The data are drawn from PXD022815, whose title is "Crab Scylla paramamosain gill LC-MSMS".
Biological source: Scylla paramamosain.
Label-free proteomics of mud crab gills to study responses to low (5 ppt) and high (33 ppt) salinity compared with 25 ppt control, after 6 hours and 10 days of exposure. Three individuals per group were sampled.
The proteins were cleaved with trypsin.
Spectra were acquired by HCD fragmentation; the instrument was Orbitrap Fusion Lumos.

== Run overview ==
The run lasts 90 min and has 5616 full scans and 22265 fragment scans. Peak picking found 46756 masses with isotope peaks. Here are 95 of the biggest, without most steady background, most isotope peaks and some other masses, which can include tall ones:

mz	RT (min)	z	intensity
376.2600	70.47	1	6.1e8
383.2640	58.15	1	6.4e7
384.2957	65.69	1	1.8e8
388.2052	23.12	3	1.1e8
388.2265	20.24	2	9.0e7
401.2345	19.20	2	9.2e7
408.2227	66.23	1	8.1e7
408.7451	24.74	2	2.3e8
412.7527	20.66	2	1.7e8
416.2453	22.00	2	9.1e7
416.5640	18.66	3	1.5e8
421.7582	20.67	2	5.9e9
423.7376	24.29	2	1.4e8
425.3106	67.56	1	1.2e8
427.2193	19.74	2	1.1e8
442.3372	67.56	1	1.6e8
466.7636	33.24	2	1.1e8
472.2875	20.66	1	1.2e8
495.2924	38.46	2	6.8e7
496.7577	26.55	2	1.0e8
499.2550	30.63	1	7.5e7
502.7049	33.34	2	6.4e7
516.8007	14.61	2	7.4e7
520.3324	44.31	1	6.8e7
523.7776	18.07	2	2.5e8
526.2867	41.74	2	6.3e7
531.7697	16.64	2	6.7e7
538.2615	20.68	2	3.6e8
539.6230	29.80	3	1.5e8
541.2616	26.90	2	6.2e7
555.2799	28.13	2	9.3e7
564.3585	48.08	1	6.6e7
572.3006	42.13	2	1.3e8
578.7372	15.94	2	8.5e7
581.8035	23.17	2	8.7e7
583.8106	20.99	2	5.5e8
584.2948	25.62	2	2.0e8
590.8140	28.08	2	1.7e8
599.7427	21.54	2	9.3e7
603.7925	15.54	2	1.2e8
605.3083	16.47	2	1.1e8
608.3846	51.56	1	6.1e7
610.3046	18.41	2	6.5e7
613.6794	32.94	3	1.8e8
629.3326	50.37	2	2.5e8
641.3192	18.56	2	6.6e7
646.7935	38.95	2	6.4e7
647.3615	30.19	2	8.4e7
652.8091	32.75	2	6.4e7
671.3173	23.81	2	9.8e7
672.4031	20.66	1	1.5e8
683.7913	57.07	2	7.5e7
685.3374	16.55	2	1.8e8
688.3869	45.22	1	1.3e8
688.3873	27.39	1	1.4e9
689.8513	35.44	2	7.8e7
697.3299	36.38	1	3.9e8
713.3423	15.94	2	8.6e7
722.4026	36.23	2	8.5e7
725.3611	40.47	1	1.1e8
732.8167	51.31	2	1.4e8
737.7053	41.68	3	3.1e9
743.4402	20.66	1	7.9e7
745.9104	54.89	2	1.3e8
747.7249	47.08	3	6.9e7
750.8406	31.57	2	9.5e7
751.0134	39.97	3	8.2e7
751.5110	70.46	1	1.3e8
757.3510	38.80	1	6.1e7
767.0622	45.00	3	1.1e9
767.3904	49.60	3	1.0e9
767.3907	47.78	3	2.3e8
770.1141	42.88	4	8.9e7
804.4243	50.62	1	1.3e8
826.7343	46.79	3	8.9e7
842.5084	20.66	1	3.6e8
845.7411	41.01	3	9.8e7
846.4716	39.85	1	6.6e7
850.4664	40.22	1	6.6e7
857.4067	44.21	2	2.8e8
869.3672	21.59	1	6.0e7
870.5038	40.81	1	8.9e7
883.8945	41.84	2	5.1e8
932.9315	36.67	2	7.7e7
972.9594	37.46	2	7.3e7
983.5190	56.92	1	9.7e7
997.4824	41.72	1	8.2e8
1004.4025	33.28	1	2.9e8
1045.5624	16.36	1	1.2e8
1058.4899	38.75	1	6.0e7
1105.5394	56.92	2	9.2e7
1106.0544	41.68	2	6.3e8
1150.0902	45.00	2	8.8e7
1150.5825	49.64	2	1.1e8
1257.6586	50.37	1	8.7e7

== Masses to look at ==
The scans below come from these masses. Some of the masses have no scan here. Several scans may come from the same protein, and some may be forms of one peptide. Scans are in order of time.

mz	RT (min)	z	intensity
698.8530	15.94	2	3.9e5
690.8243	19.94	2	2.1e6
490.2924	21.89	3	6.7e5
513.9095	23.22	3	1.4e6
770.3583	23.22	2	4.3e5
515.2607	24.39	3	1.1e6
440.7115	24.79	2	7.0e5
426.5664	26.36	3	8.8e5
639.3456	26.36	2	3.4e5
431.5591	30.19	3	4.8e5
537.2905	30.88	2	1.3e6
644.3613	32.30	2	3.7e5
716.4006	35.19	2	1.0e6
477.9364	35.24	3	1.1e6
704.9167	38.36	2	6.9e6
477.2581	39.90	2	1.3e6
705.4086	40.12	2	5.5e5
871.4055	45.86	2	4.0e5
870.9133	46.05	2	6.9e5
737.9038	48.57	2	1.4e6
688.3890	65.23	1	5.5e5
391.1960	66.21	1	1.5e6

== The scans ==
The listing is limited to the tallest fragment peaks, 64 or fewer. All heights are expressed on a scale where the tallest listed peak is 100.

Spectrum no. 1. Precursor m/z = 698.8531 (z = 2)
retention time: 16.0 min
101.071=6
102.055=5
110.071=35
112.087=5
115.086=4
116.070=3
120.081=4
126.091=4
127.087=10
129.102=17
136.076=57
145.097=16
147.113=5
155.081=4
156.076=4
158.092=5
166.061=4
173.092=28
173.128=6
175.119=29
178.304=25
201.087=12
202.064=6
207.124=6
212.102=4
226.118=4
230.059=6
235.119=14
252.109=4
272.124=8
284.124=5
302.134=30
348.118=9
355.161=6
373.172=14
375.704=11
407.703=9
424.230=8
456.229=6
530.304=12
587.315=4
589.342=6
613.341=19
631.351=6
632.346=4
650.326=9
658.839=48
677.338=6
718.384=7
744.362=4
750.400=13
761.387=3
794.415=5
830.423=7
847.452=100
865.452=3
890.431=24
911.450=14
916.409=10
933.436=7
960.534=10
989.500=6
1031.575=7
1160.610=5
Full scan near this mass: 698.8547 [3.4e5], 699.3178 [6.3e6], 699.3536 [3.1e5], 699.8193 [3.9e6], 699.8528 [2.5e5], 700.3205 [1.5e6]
Call: TAEALPHM(ox)ANLGR
Probability: 99%
From: Prostaglandin reductase 1 (O3P69_013575, A0AAW0SNL2)
Matched peaks: 175.119 [y1], 530.304 [y5], 677.338 [y6], 407.703 [y7²⁺], 911.450 [y8], 456.229 [y8²⁺], 173.092 [b2], 302.134 [b3], 373.172 [b4], 158.092 [y1-NH3], 613.341 [y6-CH4SO], 750.400 [y7-CH4SO], 375.704 [y7-CH4SO²⁺], 847.452 [y8-CH4SO], 424.230 [y8-CH4SO²⁺], 960.534 [y9-CH4SO], 1031.575 [y10-CH4SO], 1160.610 [y11-CH4SO], 155.081 [b2-H2O], 284.124 [b3-H2O], 355.161 [b4-H2O], 145.097 [a2], 272.124 [internal AEA], 102.055 [immonium E], 110.071 [immonium H], 112.087 [immonium R-NH3]

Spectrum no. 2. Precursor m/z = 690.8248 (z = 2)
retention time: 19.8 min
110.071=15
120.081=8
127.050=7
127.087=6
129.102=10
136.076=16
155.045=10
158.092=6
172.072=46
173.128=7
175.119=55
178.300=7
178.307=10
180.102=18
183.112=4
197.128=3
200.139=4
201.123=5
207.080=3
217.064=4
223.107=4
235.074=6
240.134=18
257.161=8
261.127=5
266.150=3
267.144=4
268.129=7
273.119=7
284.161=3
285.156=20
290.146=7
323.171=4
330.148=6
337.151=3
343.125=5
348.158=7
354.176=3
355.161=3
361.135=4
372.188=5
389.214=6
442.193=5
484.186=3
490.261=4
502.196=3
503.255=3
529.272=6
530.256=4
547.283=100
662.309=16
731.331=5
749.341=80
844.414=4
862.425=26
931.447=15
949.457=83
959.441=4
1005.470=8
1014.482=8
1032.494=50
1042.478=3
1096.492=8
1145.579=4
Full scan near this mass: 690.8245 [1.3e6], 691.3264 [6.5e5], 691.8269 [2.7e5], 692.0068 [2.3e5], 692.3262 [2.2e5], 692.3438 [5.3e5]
Call: GNIM(ox)SISDGTVDR
Probability: 99%
From: CREG-like beta-barrel domain-containing protein (O3P69_000307, A0AAW0UWT1)
Matched peaks: 175.119 [y1], 290.146 [y2], 389.214 [y3], 490.261 [y4], 547.283 [y5], 662.309 [y6], 749.341 [y7], 862.425 [y8], 949.457 [y9], 1096.492 [y10], 172.072 [b2], 285.156 [b3], 158.092 [y1-NH3], 273.119 [y2-NH3], 372.188 [y3-NH3], 529.272 [y5-H2O], 530.256 [y5-NH3], 731.331 [y7-H2O], 844.414 [y8-H2O], 931.447 [y9-H2O], 1032.494 [y10-CH4SO], 1145.579 [y11-CH4SO], 155.045 [b2-NH3], 267.144 [b3-H2O], 268.129 [b3-NH3], 502.196 [b5-NH3], 257.161 [a3], 173.128 [internal SI-CO], 183.112 [internal SI-H2O], 201.123 [internal SI], 207.080 [internal M(ox)S-CO], 217.064 [internal M(ox)S-H2O], 235.074 [internal M(ox)S], 261.127 [internal IM(ox)], 330.148 [internal IM(ox)S-H2O], 348.158 [internal IM(ox)S], 361.135 [internal SDGT]

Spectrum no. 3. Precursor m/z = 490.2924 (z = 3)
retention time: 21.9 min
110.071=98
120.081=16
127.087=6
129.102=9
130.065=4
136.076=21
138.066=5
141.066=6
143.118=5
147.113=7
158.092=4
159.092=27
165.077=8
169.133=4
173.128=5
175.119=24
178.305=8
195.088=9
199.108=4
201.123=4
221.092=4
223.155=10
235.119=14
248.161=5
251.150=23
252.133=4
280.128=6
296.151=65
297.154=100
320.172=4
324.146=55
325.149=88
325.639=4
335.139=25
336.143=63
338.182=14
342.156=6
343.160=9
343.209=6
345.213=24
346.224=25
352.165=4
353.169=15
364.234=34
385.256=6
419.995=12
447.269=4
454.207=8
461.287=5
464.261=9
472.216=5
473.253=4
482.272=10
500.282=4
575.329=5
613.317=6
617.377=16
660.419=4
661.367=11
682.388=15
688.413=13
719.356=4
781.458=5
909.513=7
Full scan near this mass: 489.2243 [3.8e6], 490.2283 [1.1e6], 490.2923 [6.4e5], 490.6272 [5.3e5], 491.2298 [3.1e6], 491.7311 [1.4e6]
Call: HLLPVGAVTVHPTK
Probability: 99%
From: Phosphate/phosphite/phosphonate ABC transporter substrate-binding protein (O3P69_000063, A0AAW0UVZ1)
Matched peaks: 147.113 [y1], 248.161 [y2], 345.213 [y3], 482.272 [y4], 682.388 [y6], 781.458 [y7], 909.513 [y9], 251.150 [b2], 364.234 [b3], 461.287 [b4], 617.377 [b6], 688.413 [b7], 129.102 [y1-H2O], 464.261 [y4-H2O], 346.224 [b3-H2O], 223.155 [a2], 660.419 [a7], 320.172 [internal TVH-H2O], 338.182 [internal TVH], 110.071 [immonium H]

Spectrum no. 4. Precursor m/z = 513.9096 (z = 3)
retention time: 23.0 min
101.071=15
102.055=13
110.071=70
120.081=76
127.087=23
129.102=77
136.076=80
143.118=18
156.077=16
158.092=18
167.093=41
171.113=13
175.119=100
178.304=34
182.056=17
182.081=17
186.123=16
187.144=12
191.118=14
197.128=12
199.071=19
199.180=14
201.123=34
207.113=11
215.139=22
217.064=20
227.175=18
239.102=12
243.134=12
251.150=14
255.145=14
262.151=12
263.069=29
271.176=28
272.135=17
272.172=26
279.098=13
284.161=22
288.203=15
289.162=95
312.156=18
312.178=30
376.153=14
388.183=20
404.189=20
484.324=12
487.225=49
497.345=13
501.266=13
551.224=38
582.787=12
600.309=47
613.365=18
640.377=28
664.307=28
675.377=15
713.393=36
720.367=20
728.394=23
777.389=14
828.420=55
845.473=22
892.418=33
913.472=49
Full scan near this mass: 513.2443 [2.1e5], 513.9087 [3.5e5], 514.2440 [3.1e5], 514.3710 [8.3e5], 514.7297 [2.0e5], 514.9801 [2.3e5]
Call: M(ox)DLSGKDLLM(ox)DNR
Probability: 99%
From: CREG-like beta-barrel domain-containing protein (O3P69_000307, A0AAW0UWT1)
Matched peaks: 175.119 [y1], 289.162 [y2], 404.189 [y3], 551.224 [y4], 664.307 [y5], 777.389 [y6], 892.418 [y7], 582.787 [y10²⁺], 263.069 [b2], 376.153 [b3], 158.092 [y1-NH3], 272.135 [y2-NH3], 487.225 [y4-CH4SO], 600.309 [y5-CH4SO], 713.393 [y6-CH4SO], 828.420 [y7-CH4SO], 199.071 [b2-CH4SO], 312.156 [b3-CH4SO], 388.183 [internal SGKD]

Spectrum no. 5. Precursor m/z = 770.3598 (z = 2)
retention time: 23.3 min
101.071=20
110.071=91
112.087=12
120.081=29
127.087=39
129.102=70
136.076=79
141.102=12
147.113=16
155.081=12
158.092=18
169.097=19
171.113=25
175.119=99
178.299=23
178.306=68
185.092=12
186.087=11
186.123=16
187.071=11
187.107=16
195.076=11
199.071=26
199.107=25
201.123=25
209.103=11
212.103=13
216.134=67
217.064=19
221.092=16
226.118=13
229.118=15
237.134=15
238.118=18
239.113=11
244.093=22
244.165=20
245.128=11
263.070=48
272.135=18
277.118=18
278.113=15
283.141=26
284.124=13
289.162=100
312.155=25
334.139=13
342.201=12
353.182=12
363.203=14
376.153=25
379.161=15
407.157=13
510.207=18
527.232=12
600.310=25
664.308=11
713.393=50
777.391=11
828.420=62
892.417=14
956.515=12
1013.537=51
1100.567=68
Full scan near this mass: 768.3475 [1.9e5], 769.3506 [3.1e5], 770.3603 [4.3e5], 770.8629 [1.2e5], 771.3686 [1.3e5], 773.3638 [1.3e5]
Same neutral mass as scan 4, in a different charge state and at about the same time. Shared peaks include scan 4's b2, b3, y1, y2, y5, y6 and y7.
Call: M(ox)DLSGKDLLM(ox)DNR
Probability: 99%
From: CREG-like beta-barrel domain-containing protein (O3P69_000307, A0AAW0UWT1)
Matched peaks: 175.119 [y1], 289.162 [y2], 664.308 [y5], 777.391 [y6], 892.417 [y7], 263.070 [b2], 376.153 [b3], 158.092 [y1-NH3], 272.135 [y2-NH3], 600.310 [y5-CH4SO], 713.393 [y6-CH4SO], 828.420 [y7-CH4SO], 956.515 [y8-CH4SO], 1013.537 [y9-CH4SO], 1100.567 [y10-CH4SO], 199.071 [b2-CH4SO], 312.155 [b3-CH4SO], 112.087 [immonium R-NH3]

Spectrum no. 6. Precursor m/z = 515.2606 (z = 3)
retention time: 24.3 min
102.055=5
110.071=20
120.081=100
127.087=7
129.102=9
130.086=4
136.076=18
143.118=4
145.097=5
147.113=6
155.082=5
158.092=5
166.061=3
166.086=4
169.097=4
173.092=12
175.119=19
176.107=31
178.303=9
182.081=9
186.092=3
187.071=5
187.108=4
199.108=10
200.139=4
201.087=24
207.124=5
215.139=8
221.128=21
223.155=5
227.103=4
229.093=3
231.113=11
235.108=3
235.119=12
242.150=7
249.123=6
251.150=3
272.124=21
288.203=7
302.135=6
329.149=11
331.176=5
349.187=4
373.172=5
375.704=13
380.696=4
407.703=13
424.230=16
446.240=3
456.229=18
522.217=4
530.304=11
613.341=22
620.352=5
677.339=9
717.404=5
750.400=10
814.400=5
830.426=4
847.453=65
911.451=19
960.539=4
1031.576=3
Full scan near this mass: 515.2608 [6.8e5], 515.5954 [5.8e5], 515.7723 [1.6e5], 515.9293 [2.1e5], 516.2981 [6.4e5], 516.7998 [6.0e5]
Against scan 1, this peptide measures about 147.07 Da heavier. The peaks in common include that scan's y1, y5, y6, y7²⁺, y8 and y8²⁺.
Call: FTAEALPHM(ox)ANLGR
Probability: 90%
From: Prostaglandin reductase 1 (O3P69_013575, A0AAW0SNL2)
Matched peaks: 175.119 [y1], 530.304 [y5], 677.339 [y6], 814.400 [y7], 407.703 [y7²⁺], 911.451 [y8], 456.229 [y8²⁺], 249.123 [b2], 158.092 [y1-NH3], 613.341 [y6-CH4SO], 750.400 [y7-CH4SO], 375.704 [y7-CH4SO²⁺], 847.453 [y8-CH4SO], 424.230 [y8-CH4SO²⁺], 960.539 [y9-CH4SO], 1031.576 [y10-CH4SO], 231.113 [b2-H2O], 221.128 [a2], 272.124 [internal AEA], 302.135 [internal TAE], 373.172 [internal TAEA], 102.055 [immonium E], 110.071 [immonium H], 120.081 [immonium F]

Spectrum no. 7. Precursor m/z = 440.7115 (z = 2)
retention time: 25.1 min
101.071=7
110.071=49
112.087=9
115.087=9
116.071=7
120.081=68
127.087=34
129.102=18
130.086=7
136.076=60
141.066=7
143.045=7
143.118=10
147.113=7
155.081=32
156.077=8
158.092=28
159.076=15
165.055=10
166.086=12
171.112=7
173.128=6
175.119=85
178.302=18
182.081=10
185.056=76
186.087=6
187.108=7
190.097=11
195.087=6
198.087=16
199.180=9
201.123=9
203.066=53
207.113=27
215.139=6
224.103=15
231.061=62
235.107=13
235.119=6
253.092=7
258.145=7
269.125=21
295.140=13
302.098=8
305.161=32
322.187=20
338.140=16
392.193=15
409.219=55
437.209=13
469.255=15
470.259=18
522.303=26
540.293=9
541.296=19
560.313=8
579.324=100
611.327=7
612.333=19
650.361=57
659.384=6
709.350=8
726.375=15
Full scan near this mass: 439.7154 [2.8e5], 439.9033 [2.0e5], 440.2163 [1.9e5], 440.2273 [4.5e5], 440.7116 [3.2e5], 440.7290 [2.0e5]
Call: DDAGLSFR
Probability: 99%
From: thioredoxin-dependent peroxiredoxin (O3P69_005611, C1KC72)
Matched peaks: 175.119 [y1], 322.187 [y2], 409.219 [y3], 522.303 [y4], 579.324 [y5], 650.361 [y6], 231.061 [b2], 302.098 [b3], 158.092 [y1-NH3], 305.161 [y2-NH3], 392.193 [y3-NH3], 203.066 [a2], 143.118 [internal GL-CO], 171.112 [internal GL], 173.128 [internal LS-CO], 201.123 [internal LS], 207.113 [internal SF-CO], 235.107 [internal SF], 258.145 [internal GLS], 112.087 [immonium R-NH3], 120.081 [immonium F]

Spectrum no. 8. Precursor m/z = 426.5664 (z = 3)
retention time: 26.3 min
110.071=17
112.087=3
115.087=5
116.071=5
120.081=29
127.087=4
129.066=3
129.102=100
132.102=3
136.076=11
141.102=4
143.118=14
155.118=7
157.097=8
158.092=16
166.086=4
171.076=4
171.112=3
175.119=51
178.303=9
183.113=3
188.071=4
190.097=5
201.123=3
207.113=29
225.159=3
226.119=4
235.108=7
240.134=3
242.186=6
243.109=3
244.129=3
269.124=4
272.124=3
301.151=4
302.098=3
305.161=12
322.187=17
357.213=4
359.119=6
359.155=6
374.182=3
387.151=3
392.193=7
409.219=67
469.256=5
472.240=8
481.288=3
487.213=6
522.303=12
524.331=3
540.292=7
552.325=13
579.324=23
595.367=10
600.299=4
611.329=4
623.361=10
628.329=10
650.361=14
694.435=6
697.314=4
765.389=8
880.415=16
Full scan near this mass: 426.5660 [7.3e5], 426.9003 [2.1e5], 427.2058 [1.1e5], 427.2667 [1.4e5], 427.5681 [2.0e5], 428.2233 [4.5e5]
Against scan 7, this peptide measures about 397.27 Da heavier. Recurring here: scan 7's y1, y2, y3, y4, y5 and y6. Moved by the same mass: scan 7's b2 to 628.329 (b6 here).
Call: GVLKDDAGLSFR
Probability: 99%
From: thioredoxin-dependent peroxiredoxin (O3P69_005611, C1KC72)
Matched peaks: 175.119 [y1], 322.187 [y2], 409.219 [y3], 522.303 [y4], 579.324 [y5], 650.361 [y6], 765.389 [y7], 880.415 [y8], 157.097 [b2], 628.329 [b6], 158.092 [y1-NH3], 305.161 [y2-NH3], 392.193 [y3-NH3], 129.102 [a2], 242.186 [a3], 129.066 [internal AG], 143.118 [internal GL-CO], 171.112 [internal GL], 183.113 [internal LS-H2O], 201.123 [internal LS], 207.113 [internal SF-CO], 235.108 [internal SF], 244.129 [internal KD], 302.098 [internal DDA], 357.213 [internal LKD], 359.119 [internal DDAG], 359.155 [internal KDD], 472.240 [internal LKDD], 112.087 [immonium R-NH3], 120.081 [immonium F]

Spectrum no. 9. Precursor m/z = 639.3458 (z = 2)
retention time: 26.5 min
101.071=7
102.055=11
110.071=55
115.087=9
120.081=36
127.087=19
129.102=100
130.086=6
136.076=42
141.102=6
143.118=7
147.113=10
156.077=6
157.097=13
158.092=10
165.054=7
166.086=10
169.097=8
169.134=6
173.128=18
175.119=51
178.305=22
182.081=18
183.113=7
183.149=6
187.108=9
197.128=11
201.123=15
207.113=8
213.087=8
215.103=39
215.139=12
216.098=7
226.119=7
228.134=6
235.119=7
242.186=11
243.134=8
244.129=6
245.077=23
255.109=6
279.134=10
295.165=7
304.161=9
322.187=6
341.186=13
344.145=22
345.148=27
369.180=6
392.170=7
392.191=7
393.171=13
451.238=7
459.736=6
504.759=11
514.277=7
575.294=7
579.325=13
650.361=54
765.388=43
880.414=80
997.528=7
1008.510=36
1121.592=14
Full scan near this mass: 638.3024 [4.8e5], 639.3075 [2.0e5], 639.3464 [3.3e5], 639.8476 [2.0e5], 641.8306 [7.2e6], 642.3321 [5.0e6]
Same neutral mass as scan 8, in a different charge state and at about the same time. The peaks in common include scan 8's b2, y1, y2, y5, y6, y7 and y8.
Call: GVLKDDAGLSFR
Probability: 99%
From: thioredoxin-dependent peroxiredoxin (O3P69_005611, C1KC72)
Matched peaks: 175.119 [y1], 322.187 [y2], 579.325 [y5], 650.361 [y6], 765.388 [y7], 880.414 [y8], 1008.510 [y9], 504.759 [y9²⁺], 1121.592 [y10], 157.097 [b2], 158.092 [y1-NH3], 392.191 [y3-NH3], 341.186 [b7-H2O²⁺], 129.102 [a2], 242.186 [a3], 173.128 [internal LS-CO], 183.113 [internal LS-H2O], 201.123 [internal LS], 244.129 [internal KD], 120.081 [immonium F]

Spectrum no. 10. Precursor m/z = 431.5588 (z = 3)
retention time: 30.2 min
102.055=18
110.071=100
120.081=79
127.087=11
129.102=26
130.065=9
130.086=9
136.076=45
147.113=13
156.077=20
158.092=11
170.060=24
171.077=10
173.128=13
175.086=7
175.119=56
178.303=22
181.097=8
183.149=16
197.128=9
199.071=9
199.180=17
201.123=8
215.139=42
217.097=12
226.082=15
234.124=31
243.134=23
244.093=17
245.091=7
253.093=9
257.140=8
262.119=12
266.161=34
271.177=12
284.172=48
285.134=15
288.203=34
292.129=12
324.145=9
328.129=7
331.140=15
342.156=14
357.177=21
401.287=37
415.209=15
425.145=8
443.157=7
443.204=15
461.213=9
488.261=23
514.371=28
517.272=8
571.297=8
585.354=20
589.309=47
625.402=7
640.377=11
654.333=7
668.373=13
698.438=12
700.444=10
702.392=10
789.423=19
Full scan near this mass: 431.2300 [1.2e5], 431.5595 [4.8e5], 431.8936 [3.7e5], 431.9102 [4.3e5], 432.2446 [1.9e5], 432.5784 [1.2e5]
Call: LENFSITGFHK
Probability: 99%
From: Phosphate/phosphite/phosphonate ABC transporter substrate-binding protein (O3P69_000063, A0AAW0UVZ1)
Matched peaks: 147.113 [y1], 284.172 [y2], 488.261 [y4], 589.309 [y5], 702.392 [y6], 789.423 [y7], 243.134 [b2], 357.177 [b3], 129.102 [y1-H2O], 130.086 [y1-NH3], 266.161 [y2-H2O], 571.297 [y5-H2O], 215.139 [a2], 342.156 [internal GFH], 443.204 [internal TGFH], 102.055 [immonium E], 110.071 [immonium H], 120.081 [immonium F]

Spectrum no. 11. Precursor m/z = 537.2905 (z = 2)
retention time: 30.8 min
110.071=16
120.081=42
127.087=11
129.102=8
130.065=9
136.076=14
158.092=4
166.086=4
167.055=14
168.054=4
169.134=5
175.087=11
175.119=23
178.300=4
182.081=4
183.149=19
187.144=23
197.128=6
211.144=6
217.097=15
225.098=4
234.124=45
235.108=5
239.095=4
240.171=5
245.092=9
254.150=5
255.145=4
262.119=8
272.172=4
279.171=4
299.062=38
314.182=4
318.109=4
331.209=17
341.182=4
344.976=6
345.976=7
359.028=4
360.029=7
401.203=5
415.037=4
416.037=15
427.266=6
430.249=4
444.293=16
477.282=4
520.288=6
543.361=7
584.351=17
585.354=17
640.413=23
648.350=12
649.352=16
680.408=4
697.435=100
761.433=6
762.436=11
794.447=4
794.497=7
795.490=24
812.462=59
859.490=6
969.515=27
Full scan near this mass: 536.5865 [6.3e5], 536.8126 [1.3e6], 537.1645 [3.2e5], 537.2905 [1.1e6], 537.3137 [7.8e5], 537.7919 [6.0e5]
Call: NFDGPVIGVR
Probability: 99%
From: Transgelin (O3P69_001276, A0AAW0USA0)
Matched peaks: 175.119 [y1], 331.209 [y3], 444.293 [y4], 543.361 [y5], 640.413 [y6], 697.435 [y7], 812.462 [y8], 262.119 [b2], 158.092 [y1-NH3], 314.182 [y3-NH3], 427.266 [y4-NH3], 680.408 [y7-NH3], 794.447 [y8-H2O], 245.092 [b2-NH3], 234.124 [a2], 169.134 [internal PV-CO], 197.128 [internal PV], 254.150 [internal GPV], 120.081 [immonium F]

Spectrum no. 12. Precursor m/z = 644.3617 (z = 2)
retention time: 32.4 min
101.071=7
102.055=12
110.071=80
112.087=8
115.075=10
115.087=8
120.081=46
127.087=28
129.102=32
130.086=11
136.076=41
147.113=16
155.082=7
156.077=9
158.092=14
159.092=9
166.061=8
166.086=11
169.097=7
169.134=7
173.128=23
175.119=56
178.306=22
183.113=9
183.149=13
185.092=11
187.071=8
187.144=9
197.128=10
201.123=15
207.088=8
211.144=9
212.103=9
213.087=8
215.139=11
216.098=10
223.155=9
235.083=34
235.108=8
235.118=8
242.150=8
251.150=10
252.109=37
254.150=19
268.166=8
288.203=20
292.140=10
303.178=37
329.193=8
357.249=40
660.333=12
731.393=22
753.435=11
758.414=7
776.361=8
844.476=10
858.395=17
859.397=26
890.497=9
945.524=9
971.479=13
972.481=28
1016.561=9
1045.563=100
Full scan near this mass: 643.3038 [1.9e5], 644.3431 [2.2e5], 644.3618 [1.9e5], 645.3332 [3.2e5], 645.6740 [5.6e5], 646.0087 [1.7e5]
Call: ASIATISTADPIK
Probability: 90%
From: CREG-like beta-barrel domain-containing protein (O3P69_000307, A0AAW0UWT1)
Matched peaks: 147.113 [y1], 357.249 [y3], 731.393 [y7], 844.476 [y8], 945.524 [y9], 1016.561 [y10], 129.102 [y1-H2O], 130.086 [y1-NH3], 254.150 [b3-H2O]

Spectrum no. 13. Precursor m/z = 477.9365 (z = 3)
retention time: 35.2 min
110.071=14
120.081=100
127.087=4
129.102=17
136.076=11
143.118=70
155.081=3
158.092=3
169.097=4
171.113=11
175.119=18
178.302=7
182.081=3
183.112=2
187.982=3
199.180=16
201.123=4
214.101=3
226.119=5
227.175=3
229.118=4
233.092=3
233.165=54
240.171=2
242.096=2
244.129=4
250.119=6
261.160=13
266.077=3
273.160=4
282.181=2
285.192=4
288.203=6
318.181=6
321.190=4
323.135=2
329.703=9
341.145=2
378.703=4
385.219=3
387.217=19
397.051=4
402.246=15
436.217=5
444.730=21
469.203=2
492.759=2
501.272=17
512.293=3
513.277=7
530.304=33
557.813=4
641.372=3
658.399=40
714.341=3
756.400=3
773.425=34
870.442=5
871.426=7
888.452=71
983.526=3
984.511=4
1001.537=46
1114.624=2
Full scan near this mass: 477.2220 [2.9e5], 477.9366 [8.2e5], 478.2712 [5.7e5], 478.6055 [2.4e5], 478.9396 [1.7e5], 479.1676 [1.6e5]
Call: GLFIIDDKQNLR
Probability: 99%
From: thioredoxin-dependent peroxiredoxin (O3P69_005611, C1KC72)
Matched peaks: 175.119 [y1], 288.203 [y2], 402.246 [y3], 530.304 [y4], 658.399 [y5], 329.703 [y5²⁺], 773.425 [y6], 387.217 [y6²⁺], 888.452 [y7], 444.730 [y7²⁺], 1001.537 [y8], 501.272 [y8²⁺], 1114.624 [y9], 557.813 [y9²⁺], 171.113 [b2], 318.181 [b3], 158.092 [y1-NH3], 385.219 [y3-NH3], 512.293 [y4-H2O], 513.277 [y4-NH3], 321.190 [y5-NH3²⁺], 378.703 [y6-NH3²⁺], 870.442 [y7-H2O], 871.426 [y7-NH3], 436.217 [y7-NH3²⁺], 983.526 [y8-H2O], 984.511 [y8-NH3], 492.759 [y8-NH3²⁺], 641.372 [b6-H2O], 143.118 [a2], 199.180 [internal II-CO], 201.123 [internal ID-CO], 227.175 [internal II], 229.118 [internal ID], 233.165 [internal LF-CO], 244.129 [internal DK], 261.160 [internal LF], 120.081 [immonium F]

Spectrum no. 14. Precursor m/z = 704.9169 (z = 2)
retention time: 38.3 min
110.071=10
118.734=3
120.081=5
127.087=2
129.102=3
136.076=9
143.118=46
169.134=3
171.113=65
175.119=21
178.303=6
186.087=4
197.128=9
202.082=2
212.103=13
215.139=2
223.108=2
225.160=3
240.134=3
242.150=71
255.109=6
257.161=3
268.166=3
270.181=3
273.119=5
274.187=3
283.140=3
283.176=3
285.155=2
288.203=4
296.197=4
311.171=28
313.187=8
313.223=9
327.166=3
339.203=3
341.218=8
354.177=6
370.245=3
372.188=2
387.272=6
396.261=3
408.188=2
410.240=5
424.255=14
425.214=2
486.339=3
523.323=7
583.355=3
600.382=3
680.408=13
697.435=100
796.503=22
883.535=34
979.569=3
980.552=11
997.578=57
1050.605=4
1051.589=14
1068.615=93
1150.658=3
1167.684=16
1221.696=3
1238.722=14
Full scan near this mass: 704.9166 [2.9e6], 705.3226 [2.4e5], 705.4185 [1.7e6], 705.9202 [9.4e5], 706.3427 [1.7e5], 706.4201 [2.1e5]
Call: AVAVANSVPNVLVR
Probability: 99%
From: Uncharacterized protein (O3P69_011227, A0AAW0SUM8)
Matched peaks: 175.119 [y1], 274.187 [y2], 387.272 [y3], 486.339 [y4], 600.382 [y5], 697.435 [y6], 796.503 [y7], 883.535 [y8], 997.578 [y9], 1068.615 [y10], 1167.684 [y11], 1238.722 [y12], 171.113 [b2], 242.150 [b3], 341.218 [b4], 257.161 [y2-NH3], 370.245 [y3-NH3], 583.355 [y5-NH3], 680.408 [y6-NH3], 979.569 [y9-H2O], 980.552 [y9-NH3], 1050.605 [y10-H2O], 1051.589 [y10-NH3], 1150.658 [y11-NH3], 1221.696 [y12-NH3], 143.118 [a2], 313.223 [a4], 169.134 [internal VP-CO], 186.087 [internal AN], 197.128 [internal VP], 202.082 [internal NS], 212.103 [internal PN], 255.109 [internal ANS-H2O], 270.181 [internal VAV], 273.119 [internal ANS], 285.155 [internal VAN], 311.171 [internal VPN], 372.188 [internal VANS], 410.240 [internal VPNV], 424.255 [internal PNVL], 523.323 [internal PNVLV]

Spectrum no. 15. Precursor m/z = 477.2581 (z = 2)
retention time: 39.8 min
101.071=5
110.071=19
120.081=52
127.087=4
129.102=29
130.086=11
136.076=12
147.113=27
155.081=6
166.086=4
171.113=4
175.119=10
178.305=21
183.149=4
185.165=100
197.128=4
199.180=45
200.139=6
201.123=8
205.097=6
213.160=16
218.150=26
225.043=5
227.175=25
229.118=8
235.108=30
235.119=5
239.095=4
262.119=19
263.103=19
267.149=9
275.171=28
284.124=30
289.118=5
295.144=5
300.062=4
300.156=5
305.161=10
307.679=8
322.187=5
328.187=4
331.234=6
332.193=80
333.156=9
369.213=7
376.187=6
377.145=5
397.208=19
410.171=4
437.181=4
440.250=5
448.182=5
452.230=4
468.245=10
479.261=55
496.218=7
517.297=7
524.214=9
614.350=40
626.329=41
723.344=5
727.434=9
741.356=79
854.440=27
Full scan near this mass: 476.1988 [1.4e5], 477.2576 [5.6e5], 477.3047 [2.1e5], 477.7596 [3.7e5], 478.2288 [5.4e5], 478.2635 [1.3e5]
Call: VLDFFGGAK
Probability: 99%
From: CREG-like beta-barrel domain-containing protein (O3P69_000307, A0AAW0UWT1)
Matched peaks: 147.113 [y1], 218.150 [y2], 275.171 [y3], 332.193 [y4], 479.261 [y5], 626.329 [y6], 741.356 [y7], 854.440 [y8], 213.160 [b2], 328.187 [b3], 129.102 [y1-H2O], 130.086 [y1-NH3], 200.139 [y2-H2O], 201.123 [y2-NH3], 723.344 [y7-H2O], 185.165 [a2], 205.097 [internal FG], 229.118 [internal LD], 235.108 [internal DF-CO], 262.119 [internal FGG], 263.103 [internal DF], 267.149 [internal FF-CO], 295.144 [internal FF], 333.156 [internal FGGA], 376.187 [internal LDF], 410.171 [internal DFF], 120.081 [immonium F]

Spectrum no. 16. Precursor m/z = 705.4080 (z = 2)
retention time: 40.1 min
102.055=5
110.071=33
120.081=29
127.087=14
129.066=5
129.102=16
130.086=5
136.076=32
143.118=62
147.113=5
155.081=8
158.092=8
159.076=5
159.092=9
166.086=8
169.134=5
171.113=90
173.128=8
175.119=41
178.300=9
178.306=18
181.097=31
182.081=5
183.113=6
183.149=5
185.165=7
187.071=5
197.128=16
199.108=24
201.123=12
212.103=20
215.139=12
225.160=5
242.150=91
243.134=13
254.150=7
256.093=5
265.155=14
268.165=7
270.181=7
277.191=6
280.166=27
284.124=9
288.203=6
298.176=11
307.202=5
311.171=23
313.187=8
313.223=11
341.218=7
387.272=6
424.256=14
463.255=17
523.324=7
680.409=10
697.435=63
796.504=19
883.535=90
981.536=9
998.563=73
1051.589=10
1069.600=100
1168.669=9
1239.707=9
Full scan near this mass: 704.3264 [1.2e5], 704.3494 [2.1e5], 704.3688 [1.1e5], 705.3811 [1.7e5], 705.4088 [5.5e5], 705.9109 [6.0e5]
Relative to scan 14, the neutral mass is about 0.98 Da heavier. Recurring here: that scan's b2, b3, b4, y1, y3, y6, y7 and y8. Shifted by that mass: scan 14's y9 to 998.563, y10 to 1069.600, y11 to 1168.669, y12 to 1239.707.
Call: AVAVAN(deam)SVPNVLVR
Probability: 99%
From: Uncharacterized protein (O3P69_011227, A0AAW0SUM8)
Matched peaks: 175.119 [y1], 387.272 [y3], 697.435 [y6], 796.504 [y7], 883.535 [y8], 998.563 [y9], 1069.600 [y10], 1168.669 [y11], 1239.707 [y12], 171.113 [b2], 242.150 [b3], 341.218 [b4], 158.092 [y1-NH3], 680.409 [y6-NH3], 981.536 [y9-NH3], 1051.589 [y10-H2O], 143.118 [a2], 313.223 [a4], 159.076 [internal AN(deam)-CO], 169.134 [internal VP-CO], 187.071 [internal AN(deam)], 197.128 [internal VP], 212.103 [internal PN], 270.181 [internal VAV], 311.171 [internal VPN], 424.256 [internal PNVL], 523.324 [internal PNVLV]

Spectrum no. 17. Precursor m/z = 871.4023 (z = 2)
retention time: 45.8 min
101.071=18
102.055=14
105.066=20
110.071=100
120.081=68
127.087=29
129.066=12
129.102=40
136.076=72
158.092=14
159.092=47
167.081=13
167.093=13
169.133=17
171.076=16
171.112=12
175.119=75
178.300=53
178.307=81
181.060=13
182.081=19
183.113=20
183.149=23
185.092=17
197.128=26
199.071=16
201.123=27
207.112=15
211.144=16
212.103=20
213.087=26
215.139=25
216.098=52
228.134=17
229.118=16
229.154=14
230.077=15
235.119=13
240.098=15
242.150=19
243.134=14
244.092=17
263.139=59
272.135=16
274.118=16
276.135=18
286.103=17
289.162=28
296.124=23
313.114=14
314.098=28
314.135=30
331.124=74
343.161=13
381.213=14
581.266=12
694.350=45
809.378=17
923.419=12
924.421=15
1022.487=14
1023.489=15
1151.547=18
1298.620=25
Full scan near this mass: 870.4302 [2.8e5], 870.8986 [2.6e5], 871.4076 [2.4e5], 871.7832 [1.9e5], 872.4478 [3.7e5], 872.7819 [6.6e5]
Call: SQDLFQ(deam)VNDLYENR
Probability: 90%
Not ruled out: SQDLFQVN(deam)DLYENR 5%
From: Transgelin (O3P69_001276, A0AAW0USA0)
Matched peaks for the first candidate: 175.119 [y1], 289.162 [y2], 581.266 [y4], 694.350 [y5], 809.378 [y6], 923.419 [y7], 1022.487 [y8], 216.098 [b2], 331.124 [b3], 158.092 [y1-NH3], 272.135 [y2-NH3], 199.071 [b2-NH3], 313.114 [b3-H2O], 314.098 [b3-NH3], 343.161 [internal Q(deam)VN], 101.071 [immonium Q], 102.055 [immonium E], 120.081 [immonium F], 136.076 [immonium Y], 1023.489 [y8 isotope]

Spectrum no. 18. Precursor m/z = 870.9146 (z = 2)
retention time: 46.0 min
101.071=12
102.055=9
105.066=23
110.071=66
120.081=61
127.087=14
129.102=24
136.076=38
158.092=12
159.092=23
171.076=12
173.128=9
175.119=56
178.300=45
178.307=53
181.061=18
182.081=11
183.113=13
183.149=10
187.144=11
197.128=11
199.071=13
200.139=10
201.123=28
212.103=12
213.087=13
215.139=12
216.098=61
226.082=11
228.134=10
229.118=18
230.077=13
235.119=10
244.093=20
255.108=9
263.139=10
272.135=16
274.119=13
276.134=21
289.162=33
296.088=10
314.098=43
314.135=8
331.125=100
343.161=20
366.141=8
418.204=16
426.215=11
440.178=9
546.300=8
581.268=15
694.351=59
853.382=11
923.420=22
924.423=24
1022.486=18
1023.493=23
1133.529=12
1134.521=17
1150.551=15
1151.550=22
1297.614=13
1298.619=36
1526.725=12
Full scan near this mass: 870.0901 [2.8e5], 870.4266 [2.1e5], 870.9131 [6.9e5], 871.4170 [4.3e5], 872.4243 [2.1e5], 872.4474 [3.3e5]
Against scan 17, the neutral mass is about 0.98 Da lighter. The peaks in common include that scan's b2, b3, y1, y2, y4, y5, y7 and y8.
Call: SQDLFQVNDLYENR
Probability: 99%
From: Transgelin (O3P69_001276, A0AAW0USA0)
Matched peaks: 175.119 [y1], 289.162 [y2], 418.204 [y3], 581.268 [y4], 694.351 [y5], 923.420 [y7], 1022.486 [y8], 1150.551 [y9], 1297.614 [y10], 216.098 [b2], 331.125 [b3], 158.092 [y1-NH3], 272.135 [y2-NH3], 1133.529 [y9-NH3], 199.071 [b2-NH3], 314.098 [b3-NH3], 200.139 [internal QV-CO], 201.123 [internal DL-CO], 228.134 [internal QV], 229.118 [internal DL], 230.077 [internal ND], 244.093 [internal QD], 276.134 [internal FQ], 343.161 [internal NDL], 101.071 [immonium Q], 102.055 [immonium E], 120.081 [immonium F], 136.076 [immonium Y], 924.423 [y7 isotope], 1023.493 [y8 isotope], 1151.550 [y9 isotope]

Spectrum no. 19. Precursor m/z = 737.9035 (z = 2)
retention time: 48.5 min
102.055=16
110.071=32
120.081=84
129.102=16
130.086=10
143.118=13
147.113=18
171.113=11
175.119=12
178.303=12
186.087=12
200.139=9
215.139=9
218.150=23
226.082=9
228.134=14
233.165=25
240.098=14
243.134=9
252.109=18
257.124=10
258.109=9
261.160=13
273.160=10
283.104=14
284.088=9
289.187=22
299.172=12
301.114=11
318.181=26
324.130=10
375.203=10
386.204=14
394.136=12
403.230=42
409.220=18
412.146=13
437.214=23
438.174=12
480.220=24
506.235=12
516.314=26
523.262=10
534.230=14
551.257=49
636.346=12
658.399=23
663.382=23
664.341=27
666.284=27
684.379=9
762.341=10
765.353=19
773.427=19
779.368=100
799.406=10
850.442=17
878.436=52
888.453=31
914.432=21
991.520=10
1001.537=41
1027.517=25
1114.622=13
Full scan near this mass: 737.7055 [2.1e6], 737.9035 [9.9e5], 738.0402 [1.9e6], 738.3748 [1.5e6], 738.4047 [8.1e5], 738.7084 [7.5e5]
Call: unassigned

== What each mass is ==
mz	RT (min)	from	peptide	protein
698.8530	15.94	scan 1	TAEALPHM(ox)ANLGR	Prostaglandin reductase 1 (A0AAW0SNL2)
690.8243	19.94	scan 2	GNIM(ox)SISDGTVDR	CREG-like beta-barrel domain-containing protein (A0AAW0UWT1)
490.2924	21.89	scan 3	HLLPVGAVTVHPTK	Phosphate/phosphite/phosphonate ABC transporter substrate-binding protein (A0AAW0UVZ1)
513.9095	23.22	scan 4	M(ox)DLSGKDLLM(ox)DNR	CREG-like beta-barrel domain-containing protein (A0AAW0UWT1)
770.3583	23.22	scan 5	M(ox)DLSGKDLLM(ox)DNR	CREG-like beta-barrel domain-containing protein (A0AAW0UWT1)
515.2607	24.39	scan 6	FTAEALPHM(ox)ANLGR	Prostaglandin reductase 1 (A0AAW0SNL2)
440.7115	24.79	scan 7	DDAGLSFR	thioredoxin-dependent peroxiredoxin (C1KC72)
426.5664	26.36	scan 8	GVLKDDAGLSFR	thioredoxin-dependent peroxiredoxin (C1KC72)
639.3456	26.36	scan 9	GVLKDDAGLSFR	thioredoxin-dependent peroxiredoxin (C1KC72)
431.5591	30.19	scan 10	LENFSITGFHK	Phosphate/phosphite/phosphonate ABC transporter substrate-binding protein (A0AAW0UVZ1)
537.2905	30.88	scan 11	NFDGPVIGVR	Transgelin (A0AAW0USA0)
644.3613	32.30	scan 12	ASIATISTADPIK	CREG-like beta-barrel domain-containing protein (A0AAW0UWT1)
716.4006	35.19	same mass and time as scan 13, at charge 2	GLFIIDDKQNLR	thioredoxin-dependent peroxiredoxin (C1KC72)
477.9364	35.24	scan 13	GLFIIDDKQNLR	thioredoxin-dependent peroxiredoxin (C1KC72)
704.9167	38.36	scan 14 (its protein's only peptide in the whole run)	AVAVANSVPNVLVR	Uncharacterized protein (A0AAW0SUM8) (rests on one peptide)
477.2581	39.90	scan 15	VLDFFGGAK	CREG-like beta-barrel domain-containing protein (A0AAW0UWT1)
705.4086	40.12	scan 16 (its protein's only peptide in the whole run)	AVAVAN(deam)SVPNVLVR	Uncharacterized protein (A0AAW0SUM8) (rests on one peptide)
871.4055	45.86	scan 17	SQDLFQ(deam)VNDLYENR (site uncertain)	Transgelin (A0AAW0USA0)
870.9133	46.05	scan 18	SQDLFQVNDLYENR	Transgelin (A0AAW0USA0)
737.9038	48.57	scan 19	no label	-
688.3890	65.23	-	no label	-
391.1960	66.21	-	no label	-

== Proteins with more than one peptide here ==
- Scans 1 and 6: 2 peptides of Prostaglandin reductase 1 (O3P69_013575, A0AAW0SNL2). These scans cover residues 226-239 of its 336 residues.
- Scans 2, 4, 5, 12 and 15: 4 peptides of CREG-like beta-barrel domain-containing protein (O3P69_000307, A0AAW0UWT1). These scans cover residues 91-103, 108-120, 132-144 and 223-231 of its 243 residues.
- Scans 3 and 10: 2 peptides of Phosphate/phosphite/phosphonate ABC transporter substrate-binding protein (O3P69_000063, A0AAW0UVZ1). These scans cover residues 121-134 and 283-293 of its 319 residues.
- Scans 7, 8, 9 and 13: 3 peptides of thioredoxin-dependent peroxiredoxin (O3P69_005611, C1KC72). These scans cover residues 116-139 of its 198 residues.
- Scans 11, 17 and 18: 2 peptides of Transgelin (O3P69_001276, A0AAW0USA0). These scans cover residues 237-250 and 270-279 of its 373 residues.